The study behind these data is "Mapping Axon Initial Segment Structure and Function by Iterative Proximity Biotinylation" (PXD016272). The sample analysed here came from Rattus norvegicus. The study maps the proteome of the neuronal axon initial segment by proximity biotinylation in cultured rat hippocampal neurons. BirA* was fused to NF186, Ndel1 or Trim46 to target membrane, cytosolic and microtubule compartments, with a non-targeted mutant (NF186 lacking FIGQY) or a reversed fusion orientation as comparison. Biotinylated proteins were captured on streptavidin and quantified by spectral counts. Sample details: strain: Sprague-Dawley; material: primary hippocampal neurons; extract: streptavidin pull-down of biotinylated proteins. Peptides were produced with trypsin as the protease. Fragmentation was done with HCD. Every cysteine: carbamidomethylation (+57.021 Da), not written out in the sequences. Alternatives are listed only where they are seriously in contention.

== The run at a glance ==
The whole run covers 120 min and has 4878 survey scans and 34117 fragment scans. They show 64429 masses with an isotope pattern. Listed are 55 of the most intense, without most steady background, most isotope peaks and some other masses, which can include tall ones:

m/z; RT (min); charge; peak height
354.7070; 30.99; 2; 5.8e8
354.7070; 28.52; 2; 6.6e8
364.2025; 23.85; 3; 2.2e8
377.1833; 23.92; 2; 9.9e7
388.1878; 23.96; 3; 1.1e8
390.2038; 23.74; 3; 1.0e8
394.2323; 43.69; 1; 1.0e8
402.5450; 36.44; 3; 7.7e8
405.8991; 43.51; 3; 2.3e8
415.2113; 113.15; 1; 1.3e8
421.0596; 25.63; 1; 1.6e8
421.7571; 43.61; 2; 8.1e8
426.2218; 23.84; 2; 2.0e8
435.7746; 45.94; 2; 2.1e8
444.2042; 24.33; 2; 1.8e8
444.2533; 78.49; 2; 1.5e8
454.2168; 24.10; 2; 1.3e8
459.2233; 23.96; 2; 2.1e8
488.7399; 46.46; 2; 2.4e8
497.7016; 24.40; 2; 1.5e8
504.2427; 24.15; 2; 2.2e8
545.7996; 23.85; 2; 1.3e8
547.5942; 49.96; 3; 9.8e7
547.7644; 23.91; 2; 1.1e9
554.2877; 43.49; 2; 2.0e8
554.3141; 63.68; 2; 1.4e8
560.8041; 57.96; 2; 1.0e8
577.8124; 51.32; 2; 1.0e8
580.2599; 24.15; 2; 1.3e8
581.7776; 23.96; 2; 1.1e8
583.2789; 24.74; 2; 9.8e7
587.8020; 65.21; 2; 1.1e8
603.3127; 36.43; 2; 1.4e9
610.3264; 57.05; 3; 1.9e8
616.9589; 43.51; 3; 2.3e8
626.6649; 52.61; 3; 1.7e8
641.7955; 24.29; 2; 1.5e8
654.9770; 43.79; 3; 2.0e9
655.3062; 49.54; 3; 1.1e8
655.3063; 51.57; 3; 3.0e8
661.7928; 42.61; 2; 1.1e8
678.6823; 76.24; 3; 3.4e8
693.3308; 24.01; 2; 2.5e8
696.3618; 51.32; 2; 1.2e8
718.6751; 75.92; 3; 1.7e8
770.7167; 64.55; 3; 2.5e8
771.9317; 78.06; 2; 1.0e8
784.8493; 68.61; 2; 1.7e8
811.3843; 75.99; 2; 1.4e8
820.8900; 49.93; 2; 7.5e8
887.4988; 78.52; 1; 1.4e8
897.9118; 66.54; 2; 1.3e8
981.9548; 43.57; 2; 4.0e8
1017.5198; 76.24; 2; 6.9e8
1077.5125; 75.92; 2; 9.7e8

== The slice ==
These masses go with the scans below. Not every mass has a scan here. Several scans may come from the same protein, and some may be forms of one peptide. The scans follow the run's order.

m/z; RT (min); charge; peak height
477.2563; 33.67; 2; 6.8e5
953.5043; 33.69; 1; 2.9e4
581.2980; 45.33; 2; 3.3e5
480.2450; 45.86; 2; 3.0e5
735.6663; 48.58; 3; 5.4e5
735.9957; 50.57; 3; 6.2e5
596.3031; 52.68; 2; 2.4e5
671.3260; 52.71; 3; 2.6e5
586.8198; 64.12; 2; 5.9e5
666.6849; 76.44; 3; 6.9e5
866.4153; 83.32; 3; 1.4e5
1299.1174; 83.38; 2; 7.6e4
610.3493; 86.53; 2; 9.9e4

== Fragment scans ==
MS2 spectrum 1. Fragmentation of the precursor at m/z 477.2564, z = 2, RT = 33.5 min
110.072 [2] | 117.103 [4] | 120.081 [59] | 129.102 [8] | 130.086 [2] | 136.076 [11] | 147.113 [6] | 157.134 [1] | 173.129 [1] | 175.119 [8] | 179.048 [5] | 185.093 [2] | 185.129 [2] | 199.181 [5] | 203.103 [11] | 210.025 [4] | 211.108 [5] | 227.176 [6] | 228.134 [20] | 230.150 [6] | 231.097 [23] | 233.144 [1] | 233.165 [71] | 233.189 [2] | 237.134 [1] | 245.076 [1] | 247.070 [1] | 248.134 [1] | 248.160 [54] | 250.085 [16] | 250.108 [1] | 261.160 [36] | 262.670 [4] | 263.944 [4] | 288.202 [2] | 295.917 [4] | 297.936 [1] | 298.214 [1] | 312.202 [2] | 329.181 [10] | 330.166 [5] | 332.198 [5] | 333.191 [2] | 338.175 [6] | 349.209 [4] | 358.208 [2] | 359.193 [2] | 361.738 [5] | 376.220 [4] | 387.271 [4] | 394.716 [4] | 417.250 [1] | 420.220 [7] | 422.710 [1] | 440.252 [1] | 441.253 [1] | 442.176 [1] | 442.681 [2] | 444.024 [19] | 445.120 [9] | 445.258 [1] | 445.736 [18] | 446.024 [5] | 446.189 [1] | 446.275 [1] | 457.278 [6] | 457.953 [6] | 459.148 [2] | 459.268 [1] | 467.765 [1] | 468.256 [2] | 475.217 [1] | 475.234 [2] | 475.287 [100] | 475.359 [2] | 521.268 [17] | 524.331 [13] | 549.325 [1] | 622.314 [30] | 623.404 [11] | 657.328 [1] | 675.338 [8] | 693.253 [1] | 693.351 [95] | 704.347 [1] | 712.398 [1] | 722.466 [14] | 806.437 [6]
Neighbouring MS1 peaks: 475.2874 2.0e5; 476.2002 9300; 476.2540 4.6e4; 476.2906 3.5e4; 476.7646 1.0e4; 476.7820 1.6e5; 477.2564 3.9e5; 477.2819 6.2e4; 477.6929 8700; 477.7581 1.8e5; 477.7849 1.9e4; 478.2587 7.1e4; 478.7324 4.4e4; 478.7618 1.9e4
Possible peptides:
- FLATTSTGR (99%)
From: CACN subunit beta associated regulatory protein (Cbarp, F1MAS1)
Ions assigned:
immonium F: 120.081
LA-CO internal: 157.134
y1: 175.119
TT-H2O internal: 185.093
LA internal: 185.129
TT internal: 203.103
a2: 233.165
b2: 261.160
b3: 332.198
y3: 333.191
y7-H2O++: 338.175
y8-H2O++: 394.716
y4: 420.220
prec-H2O++: 468.256
y5: 521.268
y6: 622.314
y7-H2O: 675.338
y7: 693.351
y8: 806.437
Probably mixed in: TEVVHVIR, charge 2, m/z 476.78; its peaks: b2 231.097, y2 288.202, b3 330.166, y3 387.271, y4 524.331, y6 722.466

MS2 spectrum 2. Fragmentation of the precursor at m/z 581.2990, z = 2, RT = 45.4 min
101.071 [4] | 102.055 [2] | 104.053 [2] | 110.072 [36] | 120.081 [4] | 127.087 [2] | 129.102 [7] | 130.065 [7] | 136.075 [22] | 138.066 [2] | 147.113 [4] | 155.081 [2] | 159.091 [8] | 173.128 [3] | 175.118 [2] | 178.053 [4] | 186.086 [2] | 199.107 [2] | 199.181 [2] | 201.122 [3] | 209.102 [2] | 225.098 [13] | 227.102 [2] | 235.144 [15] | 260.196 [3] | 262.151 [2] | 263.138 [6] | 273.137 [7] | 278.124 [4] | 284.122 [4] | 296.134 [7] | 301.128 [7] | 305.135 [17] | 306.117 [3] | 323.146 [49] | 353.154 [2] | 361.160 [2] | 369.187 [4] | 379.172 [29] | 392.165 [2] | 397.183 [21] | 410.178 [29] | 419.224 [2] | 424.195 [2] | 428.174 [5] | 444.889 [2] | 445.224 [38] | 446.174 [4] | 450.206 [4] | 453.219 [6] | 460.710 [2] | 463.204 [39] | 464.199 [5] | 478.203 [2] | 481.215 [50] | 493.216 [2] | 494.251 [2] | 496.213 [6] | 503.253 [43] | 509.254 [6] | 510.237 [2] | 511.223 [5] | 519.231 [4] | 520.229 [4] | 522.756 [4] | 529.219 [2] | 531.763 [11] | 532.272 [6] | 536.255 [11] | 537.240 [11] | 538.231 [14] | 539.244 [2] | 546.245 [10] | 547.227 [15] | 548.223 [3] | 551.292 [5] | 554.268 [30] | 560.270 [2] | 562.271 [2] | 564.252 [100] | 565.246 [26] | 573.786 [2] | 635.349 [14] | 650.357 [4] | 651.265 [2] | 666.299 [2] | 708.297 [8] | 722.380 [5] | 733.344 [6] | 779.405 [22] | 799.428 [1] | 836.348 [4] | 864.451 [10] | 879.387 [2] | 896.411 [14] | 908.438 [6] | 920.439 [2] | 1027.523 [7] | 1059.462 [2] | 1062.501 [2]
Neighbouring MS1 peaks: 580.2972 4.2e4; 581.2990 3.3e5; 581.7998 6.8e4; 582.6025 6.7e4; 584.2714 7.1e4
Possible peptides:
- VGPEGSPYLSR (90%)
From: PDZ domain containing 4 (Pdzd4, D3ZLI9)
Ions assigned:
immonium E: 102.055
a2: 129.102
immonium Y: 136.075
y1: 175.118
y2: 262.151
y9-H2O++: 494.251
y9++: 503.253
y10-H2O++: 522.756
y10++: 531.763
y5: 635.349
y6: 722.380
y7: 779.405
y8: 908.438

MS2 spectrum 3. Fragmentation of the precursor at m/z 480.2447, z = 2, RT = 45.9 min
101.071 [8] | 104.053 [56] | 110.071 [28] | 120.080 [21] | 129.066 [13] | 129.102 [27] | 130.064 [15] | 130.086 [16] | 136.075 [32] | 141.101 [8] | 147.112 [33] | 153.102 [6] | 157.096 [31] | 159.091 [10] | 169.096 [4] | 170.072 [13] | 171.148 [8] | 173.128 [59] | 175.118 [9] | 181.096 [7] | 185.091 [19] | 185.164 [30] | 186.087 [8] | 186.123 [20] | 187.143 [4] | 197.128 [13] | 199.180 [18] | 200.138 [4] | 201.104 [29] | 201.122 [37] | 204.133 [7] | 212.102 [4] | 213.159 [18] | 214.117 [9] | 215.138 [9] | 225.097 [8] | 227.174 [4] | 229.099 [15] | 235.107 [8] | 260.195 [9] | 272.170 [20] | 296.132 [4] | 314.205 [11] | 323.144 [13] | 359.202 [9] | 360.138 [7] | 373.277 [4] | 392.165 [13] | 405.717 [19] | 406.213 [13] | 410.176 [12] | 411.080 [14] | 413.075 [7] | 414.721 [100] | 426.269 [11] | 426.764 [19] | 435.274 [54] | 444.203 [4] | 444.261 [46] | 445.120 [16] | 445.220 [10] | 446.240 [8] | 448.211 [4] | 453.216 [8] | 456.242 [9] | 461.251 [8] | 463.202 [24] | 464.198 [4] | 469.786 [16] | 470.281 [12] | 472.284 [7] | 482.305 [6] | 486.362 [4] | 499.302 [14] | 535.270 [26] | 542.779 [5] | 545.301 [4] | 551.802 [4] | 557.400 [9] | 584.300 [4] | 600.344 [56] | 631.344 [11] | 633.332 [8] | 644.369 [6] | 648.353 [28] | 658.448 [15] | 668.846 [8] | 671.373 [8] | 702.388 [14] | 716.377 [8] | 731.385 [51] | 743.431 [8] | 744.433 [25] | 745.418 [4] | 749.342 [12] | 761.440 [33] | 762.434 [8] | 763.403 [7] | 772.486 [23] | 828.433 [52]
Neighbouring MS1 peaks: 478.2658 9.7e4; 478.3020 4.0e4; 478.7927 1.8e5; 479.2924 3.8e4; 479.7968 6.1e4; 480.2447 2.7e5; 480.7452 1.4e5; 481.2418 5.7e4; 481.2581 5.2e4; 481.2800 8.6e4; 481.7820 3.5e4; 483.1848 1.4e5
Possible peptides:
- MPMTNIPR (99%)
From: Phospholipid phosphatase related 5 (Plppr5, A0A8I6B5V9)
Ions assigned:
immonium M: 104.053
y1: 175.118
a2: 201.104
b2: 229.099
y2: 272.170
b3: 360.138
y7-H2O++: 405.717
y7++: 414.721
y4: 499.302
y5: 600.344
y6: 731.385
y7: 828.433
Probably mixed in: SPNTAILIK, charge 2, m/z 478.79; its peaks: y1 147.112, b2 185.091, y2 260.195, y3 373.277, y4 486.362, y5 557.400, b6 584.300, y6 658.448, y7 772.486

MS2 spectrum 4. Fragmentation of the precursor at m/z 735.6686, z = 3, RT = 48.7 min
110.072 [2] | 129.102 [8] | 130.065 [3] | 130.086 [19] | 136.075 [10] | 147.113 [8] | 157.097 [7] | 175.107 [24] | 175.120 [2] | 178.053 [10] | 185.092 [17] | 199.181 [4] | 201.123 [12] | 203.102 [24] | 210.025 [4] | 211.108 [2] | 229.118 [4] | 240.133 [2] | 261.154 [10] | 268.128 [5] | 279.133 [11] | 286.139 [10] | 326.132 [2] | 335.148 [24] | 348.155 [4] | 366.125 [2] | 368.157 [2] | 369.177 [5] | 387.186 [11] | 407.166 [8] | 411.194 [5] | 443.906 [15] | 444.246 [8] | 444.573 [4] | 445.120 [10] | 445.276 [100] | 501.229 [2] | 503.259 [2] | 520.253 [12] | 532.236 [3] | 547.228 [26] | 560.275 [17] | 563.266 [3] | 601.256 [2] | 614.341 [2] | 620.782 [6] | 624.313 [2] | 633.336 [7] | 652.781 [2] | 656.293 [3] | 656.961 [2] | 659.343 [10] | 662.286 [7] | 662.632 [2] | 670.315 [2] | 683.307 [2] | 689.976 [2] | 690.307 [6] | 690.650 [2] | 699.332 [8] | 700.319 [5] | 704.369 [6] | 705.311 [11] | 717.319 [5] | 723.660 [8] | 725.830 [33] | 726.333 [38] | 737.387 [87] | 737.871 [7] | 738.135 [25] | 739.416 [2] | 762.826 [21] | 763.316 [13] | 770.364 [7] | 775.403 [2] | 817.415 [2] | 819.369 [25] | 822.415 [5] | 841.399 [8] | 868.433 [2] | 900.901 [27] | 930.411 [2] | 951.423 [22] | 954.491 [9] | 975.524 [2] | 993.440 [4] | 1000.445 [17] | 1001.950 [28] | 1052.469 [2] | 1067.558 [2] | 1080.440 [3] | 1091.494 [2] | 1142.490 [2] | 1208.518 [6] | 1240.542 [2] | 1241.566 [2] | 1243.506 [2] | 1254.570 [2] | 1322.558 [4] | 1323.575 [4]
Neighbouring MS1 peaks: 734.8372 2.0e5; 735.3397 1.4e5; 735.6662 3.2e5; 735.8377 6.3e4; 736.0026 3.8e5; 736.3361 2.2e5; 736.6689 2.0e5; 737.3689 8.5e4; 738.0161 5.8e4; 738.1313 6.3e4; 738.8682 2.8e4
Possible peptides:
- TTTTYLDNGTHPIQDPDCR (99%)
From: CACN subunit beta associated regulatory protein (Cbarp, F1MAS1)
Ions assigned:
immonium H: 110.072
immonium Y: 136.075
a2: 175.107
y1: 175.120
b2-H2O: 185.092
b2: 203.102
b3-H2O: 286.139
y2: 335.148
b4-H2O: 387.186
y4: 547.228
b13-H2O++: 699.332
y12++: 705.311
y13++: 762.826
y14++: 819.369
y15++: 900.901
y16++: 951.423
y17-NH3++: 993.440
y8: 1000.445
y17++: 1001.950
y18++: 1052.469

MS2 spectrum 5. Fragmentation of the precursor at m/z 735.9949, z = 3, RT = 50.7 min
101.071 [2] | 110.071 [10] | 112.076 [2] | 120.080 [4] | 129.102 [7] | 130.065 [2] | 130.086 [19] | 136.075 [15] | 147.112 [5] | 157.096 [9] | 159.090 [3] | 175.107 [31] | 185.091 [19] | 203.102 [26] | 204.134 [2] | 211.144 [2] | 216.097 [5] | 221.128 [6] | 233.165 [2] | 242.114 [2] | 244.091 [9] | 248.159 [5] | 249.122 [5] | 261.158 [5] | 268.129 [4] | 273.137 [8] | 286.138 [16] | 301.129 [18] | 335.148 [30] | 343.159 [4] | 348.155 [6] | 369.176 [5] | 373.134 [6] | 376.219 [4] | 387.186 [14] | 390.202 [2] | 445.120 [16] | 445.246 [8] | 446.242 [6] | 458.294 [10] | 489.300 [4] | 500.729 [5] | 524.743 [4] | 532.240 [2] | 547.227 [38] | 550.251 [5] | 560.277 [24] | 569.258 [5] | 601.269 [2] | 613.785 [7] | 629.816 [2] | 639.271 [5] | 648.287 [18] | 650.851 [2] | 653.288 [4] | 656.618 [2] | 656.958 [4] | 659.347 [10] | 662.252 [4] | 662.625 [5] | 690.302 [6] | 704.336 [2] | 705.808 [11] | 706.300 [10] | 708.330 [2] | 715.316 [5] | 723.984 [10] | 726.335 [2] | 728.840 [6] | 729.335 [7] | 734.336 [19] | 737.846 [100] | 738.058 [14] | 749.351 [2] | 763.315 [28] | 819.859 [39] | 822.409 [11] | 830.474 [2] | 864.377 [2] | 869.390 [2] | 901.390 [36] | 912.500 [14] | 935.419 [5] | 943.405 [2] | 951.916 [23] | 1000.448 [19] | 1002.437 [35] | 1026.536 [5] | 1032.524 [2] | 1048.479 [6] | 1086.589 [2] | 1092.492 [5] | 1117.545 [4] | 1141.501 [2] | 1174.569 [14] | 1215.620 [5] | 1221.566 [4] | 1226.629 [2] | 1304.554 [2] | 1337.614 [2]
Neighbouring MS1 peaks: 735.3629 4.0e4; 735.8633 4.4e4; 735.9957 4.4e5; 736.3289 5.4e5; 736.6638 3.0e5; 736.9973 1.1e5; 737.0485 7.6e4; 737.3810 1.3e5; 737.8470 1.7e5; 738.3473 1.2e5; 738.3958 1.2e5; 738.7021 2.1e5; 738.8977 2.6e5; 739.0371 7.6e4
Compared with scan 4, the neutral mass is about 0.98 Da heavier. Recurring here: scan 4's b2, y2, y4 and y8. Moved by the same mass, divided by the ion's charge: scan 4's y12++ to 705.808, y13++ to 763.315, y14++ to 819.859, y15++ to 901.390, y16++ to 951.916.
Possible peptides:
- TTTTYLDN[+0.9840]GTHPIQDPDCR (98%)
From: CACN subunit beta associated regulatory protein (Cbarp, F1MAS1)
Ions assigned:
immonium Q: 101.071
immonium H: 110.071
immonium Y: 136.075
a2: 175.107
b2-H2O: 185.091
b2: 203.102
PI internal: 211.144
QD-CO internal: 216.097
QD internal: 244.091
b3-H2O: 286.138
y2: 335.148
b4-H2O: 387.186
y8++: 500.729
y4: 547.227
b5-H2O: 550.251
y9++: 569.258
y11++: 648.287
y5: 662.252
y12++: 705.808
y13++: 763.315
y14++: 819.859
y15++: 901.390
y16-NH3++: 943.405
y16++: 951.916
y8: 1000.448
y17++: 1002.437

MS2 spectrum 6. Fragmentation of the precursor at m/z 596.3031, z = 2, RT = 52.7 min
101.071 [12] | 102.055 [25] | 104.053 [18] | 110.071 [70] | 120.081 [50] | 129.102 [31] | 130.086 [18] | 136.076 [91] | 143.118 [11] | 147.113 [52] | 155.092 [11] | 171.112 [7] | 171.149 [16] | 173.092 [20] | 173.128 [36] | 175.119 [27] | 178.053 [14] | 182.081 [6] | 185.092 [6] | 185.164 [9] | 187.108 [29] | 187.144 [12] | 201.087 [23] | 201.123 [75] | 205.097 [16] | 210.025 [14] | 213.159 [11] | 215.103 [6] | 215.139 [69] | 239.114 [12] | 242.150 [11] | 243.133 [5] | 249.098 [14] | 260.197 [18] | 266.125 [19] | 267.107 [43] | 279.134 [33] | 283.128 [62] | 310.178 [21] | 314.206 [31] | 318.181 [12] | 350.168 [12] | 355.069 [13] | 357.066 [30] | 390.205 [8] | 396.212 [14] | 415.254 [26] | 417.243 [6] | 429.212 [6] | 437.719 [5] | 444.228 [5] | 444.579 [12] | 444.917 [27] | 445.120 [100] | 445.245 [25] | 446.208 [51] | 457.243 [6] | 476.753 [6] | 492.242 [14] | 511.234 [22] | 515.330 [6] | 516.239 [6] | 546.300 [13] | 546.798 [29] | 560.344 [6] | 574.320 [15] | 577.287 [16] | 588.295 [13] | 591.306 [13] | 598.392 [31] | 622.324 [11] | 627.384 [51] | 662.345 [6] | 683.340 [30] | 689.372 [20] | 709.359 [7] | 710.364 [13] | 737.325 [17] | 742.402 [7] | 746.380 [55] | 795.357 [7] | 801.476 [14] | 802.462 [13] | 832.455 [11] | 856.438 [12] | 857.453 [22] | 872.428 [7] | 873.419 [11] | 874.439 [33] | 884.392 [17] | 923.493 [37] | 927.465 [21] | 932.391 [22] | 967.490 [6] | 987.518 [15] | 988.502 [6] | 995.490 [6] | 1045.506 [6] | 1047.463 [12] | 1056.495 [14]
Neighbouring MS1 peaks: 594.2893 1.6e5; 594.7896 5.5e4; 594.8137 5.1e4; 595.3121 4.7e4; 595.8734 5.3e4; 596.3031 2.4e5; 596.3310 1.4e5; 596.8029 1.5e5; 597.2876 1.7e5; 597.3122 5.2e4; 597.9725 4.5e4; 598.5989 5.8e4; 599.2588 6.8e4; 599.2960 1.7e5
Possible peptides:
- FGLQGDALQSR (55%)
- other (45%)
From: PDZ domain containing 4 (Pdzd4, D3ZLI9), if the peptide is right
Ions assigned:
immonium Q: 101.071
immonium F: 120.081
y1: 175.119
b2: 205.097
b3: 318.181
y3: 390.205
b4-NH3: 429.212
y8++: 437.719
y5: 574.320
y7: 746.380
y8-H2O: 856.438
y8: 874.439
y9: 987.518

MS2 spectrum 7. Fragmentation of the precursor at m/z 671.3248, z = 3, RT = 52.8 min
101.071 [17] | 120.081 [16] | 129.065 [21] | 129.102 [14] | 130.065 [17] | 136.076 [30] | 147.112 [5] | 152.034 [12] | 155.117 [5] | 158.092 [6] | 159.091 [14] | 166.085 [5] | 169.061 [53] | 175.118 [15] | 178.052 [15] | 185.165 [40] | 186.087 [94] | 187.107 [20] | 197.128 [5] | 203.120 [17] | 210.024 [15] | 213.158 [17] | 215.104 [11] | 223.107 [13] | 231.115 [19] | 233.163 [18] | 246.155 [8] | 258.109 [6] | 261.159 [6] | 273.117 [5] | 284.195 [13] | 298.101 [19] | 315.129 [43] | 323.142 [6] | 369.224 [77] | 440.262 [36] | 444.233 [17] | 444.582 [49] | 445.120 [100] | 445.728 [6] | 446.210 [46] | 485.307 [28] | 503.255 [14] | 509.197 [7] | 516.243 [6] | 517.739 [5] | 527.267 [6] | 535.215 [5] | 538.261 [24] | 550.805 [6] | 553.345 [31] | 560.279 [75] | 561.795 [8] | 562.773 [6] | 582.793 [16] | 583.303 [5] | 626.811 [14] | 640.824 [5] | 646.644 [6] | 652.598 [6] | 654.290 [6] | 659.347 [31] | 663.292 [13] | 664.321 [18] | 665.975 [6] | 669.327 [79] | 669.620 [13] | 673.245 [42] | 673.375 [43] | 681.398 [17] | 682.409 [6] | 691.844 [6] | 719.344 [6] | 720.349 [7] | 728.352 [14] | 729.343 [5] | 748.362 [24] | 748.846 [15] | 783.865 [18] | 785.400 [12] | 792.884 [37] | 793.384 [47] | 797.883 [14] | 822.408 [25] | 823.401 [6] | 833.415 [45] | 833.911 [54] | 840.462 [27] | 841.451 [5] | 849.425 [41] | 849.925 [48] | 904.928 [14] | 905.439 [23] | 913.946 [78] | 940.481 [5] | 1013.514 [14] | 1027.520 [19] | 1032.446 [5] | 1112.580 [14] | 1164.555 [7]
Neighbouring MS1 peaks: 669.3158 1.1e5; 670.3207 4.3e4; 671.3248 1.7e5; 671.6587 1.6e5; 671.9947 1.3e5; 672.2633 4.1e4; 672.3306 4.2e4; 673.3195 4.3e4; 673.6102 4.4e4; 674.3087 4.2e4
Possible peptides:
- GQEIEQYHSCVQLAPPR (99%)
From: PDZ domain containing 4 (Pdzd4, D3ZLI9)
Ions assigned:
immonium Q: 101.071
immonium Y: 136.076
a2: 158.092
b2-NH3: 169.061
y1: 175.118
b2: 186.087
b3-NH3: 298.101
b3: 315.129
y3: 369.224
y4: 440.262
y5: 553.345
y10++: 582.793
y11++: 664.321
y6: 681.398
y12-H2O++: 719.344
y12++: 728.352
y13-H2O++: 783.865
y13++: 792.884
y13++ isotope: 793.384
y14++: 849.425
y14++ isotope: 849.925
y15-H2O++: 904.928
y15-NH3++: 905.439
y15++: 913.946
y9: 1027.520

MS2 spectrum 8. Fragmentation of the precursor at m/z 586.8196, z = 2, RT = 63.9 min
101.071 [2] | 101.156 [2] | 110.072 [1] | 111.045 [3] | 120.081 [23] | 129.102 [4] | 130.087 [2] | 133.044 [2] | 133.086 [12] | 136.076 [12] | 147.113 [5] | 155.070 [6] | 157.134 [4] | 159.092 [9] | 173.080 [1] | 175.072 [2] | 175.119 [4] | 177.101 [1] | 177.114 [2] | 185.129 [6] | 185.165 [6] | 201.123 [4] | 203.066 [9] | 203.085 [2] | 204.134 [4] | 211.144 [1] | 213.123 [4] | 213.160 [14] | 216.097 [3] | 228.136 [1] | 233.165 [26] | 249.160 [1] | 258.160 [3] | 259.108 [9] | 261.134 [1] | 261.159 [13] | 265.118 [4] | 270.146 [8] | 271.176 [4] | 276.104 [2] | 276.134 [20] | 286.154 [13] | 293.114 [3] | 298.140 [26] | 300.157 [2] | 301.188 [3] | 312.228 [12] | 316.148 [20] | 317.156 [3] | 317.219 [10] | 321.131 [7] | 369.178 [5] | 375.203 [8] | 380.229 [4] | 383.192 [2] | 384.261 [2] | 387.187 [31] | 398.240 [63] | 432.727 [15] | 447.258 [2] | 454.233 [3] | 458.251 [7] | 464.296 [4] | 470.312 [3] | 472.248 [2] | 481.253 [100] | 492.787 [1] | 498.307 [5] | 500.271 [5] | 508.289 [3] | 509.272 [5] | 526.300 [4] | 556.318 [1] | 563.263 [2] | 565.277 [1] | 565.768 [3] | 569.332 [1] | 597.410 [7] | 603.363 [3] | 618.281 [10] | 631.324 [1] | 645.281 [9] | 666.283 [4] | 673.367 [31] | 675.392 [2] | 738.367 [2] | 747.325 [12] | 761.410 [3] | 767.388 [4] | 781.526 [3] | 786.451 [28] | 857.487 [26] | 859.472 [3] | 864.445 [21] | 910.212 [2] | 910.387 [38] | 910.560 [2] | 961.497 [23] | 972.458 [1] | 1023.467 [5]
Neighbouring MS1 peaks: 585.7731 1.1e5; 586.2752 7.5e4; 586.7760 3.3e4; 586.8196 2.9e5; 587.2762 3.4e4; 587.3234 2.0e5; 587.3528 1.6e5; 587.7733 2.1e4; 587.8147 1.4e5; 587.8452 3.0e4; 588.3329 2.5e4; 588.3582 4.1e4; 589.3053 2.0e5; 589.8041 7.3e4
Possible peptides:
- DSLAIFQPPGK (99%)
From: CACN subunit beta associated regulatory protein (Cbarp, F1MAS1)
Ions assigned:
immonium Q: 101.071
immonium F: 120.081
y1-H2O: 129.102
y1-NH3: 130.087
y1: 147.113
a2: 175.072
b2: 203.066
y2: 204.134
b3-H2O: 298.140
y3: 301.188
b3: 316.148
b4-H2O: 369.178
y4-H2O: 380.229
b4: 387.187
y4: 398.240
b5: 500.271
y5-NH3: 509.272
y5: 526.300
y6: 673.367
y7: 786.451
y8: 857.487
Probably mixed in: FLYECPWR, charge 2, m/z 585.77; its peaks: y1 175.119, b2 261.159, y3 458.251, y4 618.281, y5 747.325, y6 910.387, y7 1023.467

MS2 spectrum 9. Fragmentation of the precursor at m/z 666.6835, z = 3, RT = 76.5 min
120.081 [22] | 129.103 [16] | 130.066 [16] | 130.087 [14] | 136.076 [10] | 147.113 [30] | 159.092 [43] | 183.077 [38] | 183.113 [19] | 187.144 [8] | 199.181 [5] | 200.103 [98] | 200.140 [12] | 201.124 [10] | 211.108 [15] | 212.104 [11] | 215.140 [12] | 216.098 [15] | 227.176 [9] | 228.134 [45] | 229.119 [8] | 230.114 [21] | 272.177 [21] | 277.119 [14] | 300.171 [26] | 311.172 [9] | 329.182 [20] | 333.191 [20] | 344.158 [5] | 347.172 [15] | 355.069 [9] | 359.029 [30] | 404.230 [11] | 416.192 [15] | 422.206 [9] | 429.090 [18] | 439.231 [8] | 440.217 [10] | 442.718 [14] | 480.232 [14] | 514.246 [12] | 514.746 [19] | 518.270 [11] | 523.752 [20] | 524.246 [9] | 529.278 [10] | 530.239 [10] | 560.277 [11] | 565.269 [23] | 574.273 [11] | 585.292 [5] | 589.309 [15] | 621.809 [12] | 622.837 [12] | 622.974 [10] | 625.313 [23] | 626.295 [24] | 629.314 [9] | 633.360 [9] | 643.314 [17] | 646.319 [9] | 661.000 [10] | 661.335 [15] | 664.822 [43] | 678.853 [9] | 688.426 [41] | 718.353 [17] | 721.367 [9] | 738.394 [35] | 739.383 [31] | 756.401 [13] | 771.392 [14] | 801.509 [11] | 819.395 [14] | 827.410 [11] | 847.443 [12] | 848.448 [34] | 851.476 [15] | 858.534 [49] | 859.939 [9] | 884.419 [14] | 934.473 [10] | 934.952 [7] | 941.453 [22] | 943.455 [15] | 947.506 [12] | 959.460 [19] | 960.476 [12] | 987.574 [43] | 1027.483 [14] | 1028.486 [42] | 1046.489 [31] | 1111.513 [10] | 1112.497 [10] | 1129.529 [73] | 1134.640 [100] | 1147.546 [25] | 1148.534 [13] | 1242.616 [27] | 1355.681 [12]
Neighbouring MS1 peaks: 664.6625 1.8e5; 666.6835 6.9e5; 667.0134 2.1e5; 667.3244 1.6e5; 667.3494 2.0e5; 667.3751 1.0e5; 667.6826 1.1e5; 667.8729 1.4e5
Possible peptides: no peptide assigned

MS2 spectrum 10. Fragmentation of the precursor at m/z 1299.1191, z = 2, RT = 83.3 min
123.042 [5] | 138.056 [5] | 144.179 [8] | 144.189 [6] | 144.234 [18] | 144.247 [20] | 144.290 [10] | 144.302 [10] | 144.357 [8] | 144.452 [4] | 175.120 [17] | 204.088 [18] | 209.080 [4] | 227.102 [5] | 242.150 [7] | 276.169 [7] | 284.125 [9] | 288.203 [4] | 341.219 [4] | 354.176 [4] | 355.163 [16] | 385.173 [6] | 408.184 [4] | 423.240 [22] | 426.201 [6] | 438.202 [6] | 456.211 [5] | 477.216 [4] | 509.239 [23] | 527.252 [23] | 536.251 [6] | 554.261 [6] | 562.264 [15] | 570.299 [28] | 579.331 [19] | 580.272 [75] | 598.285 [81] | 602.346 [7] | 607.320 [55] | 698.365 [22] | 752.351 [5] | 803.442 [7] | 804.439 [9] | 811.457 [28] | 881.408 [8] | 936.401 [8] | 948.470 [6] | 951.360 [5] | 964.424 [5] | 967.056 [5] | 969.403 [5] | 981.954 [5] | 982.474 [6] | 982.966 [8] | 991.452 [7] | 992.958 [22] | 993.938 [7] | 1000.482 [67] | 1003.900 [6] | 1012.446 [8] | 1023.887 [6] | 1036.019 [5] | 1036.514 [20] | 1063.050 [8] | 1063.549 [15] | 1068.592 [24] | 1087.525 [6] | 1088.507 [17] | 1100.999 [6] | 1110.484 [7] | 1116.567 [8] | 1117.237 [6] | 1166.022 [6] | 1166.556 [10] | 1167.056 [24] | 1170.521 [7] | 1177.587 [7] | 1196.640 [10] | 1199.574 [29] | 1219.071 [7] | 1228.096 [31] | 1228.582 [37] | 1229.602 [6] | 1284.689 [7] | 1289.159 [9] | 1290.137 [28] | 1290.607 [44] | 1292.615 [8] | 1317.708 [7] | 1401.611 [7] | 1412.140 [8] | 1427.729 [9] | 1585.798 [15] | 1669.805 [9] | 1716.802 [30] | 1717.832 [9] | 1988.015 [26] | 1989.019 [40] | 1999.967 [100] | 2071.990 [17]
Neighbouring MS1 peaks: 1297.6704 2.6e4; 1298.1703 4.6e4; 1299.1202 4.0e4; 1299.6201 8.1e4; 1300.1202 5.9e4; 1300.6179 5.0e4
Possible peptides:
- AAGPETAPGEMGTGSSGAGTVLQFFTR (99%)
From: CACN subunit beta associated regulatory protein (Cbarp, F1MAS1)
Ions assigned:
y1: 175.120
PE internal: 227.102
LQ internal: 242.150
y2: 276.169
GPE internal: 284.125
VLQ internal: 341.219
AGPE internal: 355.163
GPET internal: 385.173
b5-H2O: 408.184
y3: 423.240
b5: 426.201
b6-H2O: 509.239
b6: 527.252
y4: 570.299
b7-H2O: 580.272
b7: 598.285
y5: 698.365
b9: 752.351
y6: 811.457
b10: 881.408
y20++: 1000.482
b11: 1012.446
y21++: 1036.019
y9: 1068.592
b13: 1170.521
y11: 1196.640
y24++: 1199.574
y25-H2O++: 1219.071
y25++: 1228.096
prec-H2O++: 1290.137
prec-NH3++: 1290.607
b16: 1401.611
y14: 1427.729
y16: 1585.798
y20: 1999.967

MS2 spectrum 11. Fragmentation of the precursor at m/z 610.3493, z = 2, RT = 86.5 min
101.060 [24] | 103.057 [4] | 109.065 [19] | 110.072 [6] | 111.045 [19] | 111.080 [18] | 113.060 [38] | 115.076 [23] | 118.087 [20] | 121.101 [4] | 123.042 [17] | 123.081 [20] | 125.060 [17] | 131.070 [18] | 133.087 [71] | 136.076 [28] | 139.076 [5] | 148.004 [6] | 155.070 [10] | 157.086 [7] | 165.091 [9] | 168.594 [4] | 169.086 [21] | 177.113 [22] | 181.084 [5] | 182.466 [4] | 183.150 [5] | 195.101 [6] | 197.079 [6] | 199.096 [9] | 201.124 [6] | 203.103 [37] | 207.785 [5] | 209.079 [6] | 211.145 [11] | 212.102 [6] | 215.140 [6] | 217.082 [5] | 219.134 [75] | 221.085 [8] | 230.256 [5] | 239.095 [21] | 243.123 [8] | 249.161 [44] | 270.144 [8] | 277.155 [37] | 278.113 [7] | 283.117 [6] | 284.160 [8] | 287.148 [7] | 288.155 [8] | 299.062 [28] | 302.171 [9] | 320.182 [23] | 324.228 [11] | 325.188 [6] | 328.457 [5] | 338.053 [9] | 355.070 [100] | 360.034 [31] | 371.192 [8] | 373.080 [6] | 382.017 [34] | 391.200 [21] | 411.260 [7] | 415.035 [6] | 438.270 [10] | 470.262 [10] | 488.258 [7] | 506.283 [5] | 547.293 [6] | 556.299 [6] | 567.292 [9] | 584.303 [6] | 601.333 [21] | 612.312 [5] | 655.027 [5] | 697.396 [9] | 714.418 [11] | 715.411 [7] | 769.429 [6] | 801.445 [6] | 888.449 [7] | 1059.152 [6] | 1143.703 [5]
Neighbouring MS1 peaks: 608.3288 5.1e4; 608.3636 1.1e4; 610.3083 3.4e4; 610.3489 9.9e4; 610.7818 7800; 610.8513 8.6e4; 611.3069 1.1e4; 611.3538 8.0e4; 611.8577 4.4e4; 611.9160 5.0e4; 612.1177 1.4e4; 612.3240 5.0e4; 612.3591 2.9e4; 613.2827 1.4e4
Possible peptides:
- IYNPLLSVTTV (99%)
From: PDZ domain containing 4 (Pdzd4, D3ZLI9)
Ions assigned:
y1: 118.087
immonium Y: 136.076
y2-H2O: 201.124
y2: 219.134
a2: 249.161
SVT-H2O internal: 270.144
b2: 277.155
SVT internal: 288.155
y3-H2O: 302.171
y3: 320.182
PLL internal: 324.228
NPL internal: 325.188
b3: 391.200
PLLS internal: 411.260
NPLL internal: 438.270
b4: 488.258
y5: 506.283
b5-NH3: 584.303
b5: 601.333
b6-NH3: 697.396
b6: 714.418
b7: 801.445

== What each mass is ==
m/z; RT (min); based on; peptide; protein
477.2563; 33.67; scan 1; FLATTSTGR; Cbarp
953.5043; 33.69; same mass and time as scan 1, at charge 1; FLATTSTGR; Cbarp
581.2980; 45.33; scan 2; VGPEGSPYLSR; Pdzd4
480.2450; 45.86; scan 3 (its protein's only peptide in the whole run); MPMTNIPR; Plppr5 (rests on one peptide)
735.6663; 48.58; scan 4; TTTTYLDNGTHPIQDPDCR; Cbarp
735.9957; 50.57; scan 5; TTTTYLDN[+0.9840]GTHPIQDPDCR; Cbarp
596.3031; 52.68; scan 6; FGLQGDALQSR (uncertain); Pdzd4, if the peptide is right
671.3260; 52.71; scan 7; GQEIEQYHSCVQLAPPR; Pdzd4
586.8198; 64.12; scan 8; DSLAIFQPPGK; Cbarp
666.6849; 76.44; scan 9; unknown; -
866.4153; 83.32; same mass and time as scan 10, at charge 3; AAGPETAPGEMGTGSSGAGTVLQFFTR; Cbarp
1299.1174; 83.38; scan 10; AAGPETAPGEMGTGSSGAGTVLQFFTR; Cbarp
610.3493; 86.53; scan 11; IYNPLLSVTTV; Pdzd4

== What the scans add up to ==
- Scans 1, 4, 5, 8 and 10: 4 peptides of CACN subunit beta associated regulatory protein (Cbarp, F1MAS1). These scans cover residues 86-104, 118-126, 201-211 and 260-286 of its 700 residues.
- Scans 2, 7 and 11: 3 peptides of PDZ domain containing 4 (Pdzd4, D3ZLI9). These scans cover residues 564-574, 578-594 and 762-772 of its 772 residues. Scan 6 may belong here too.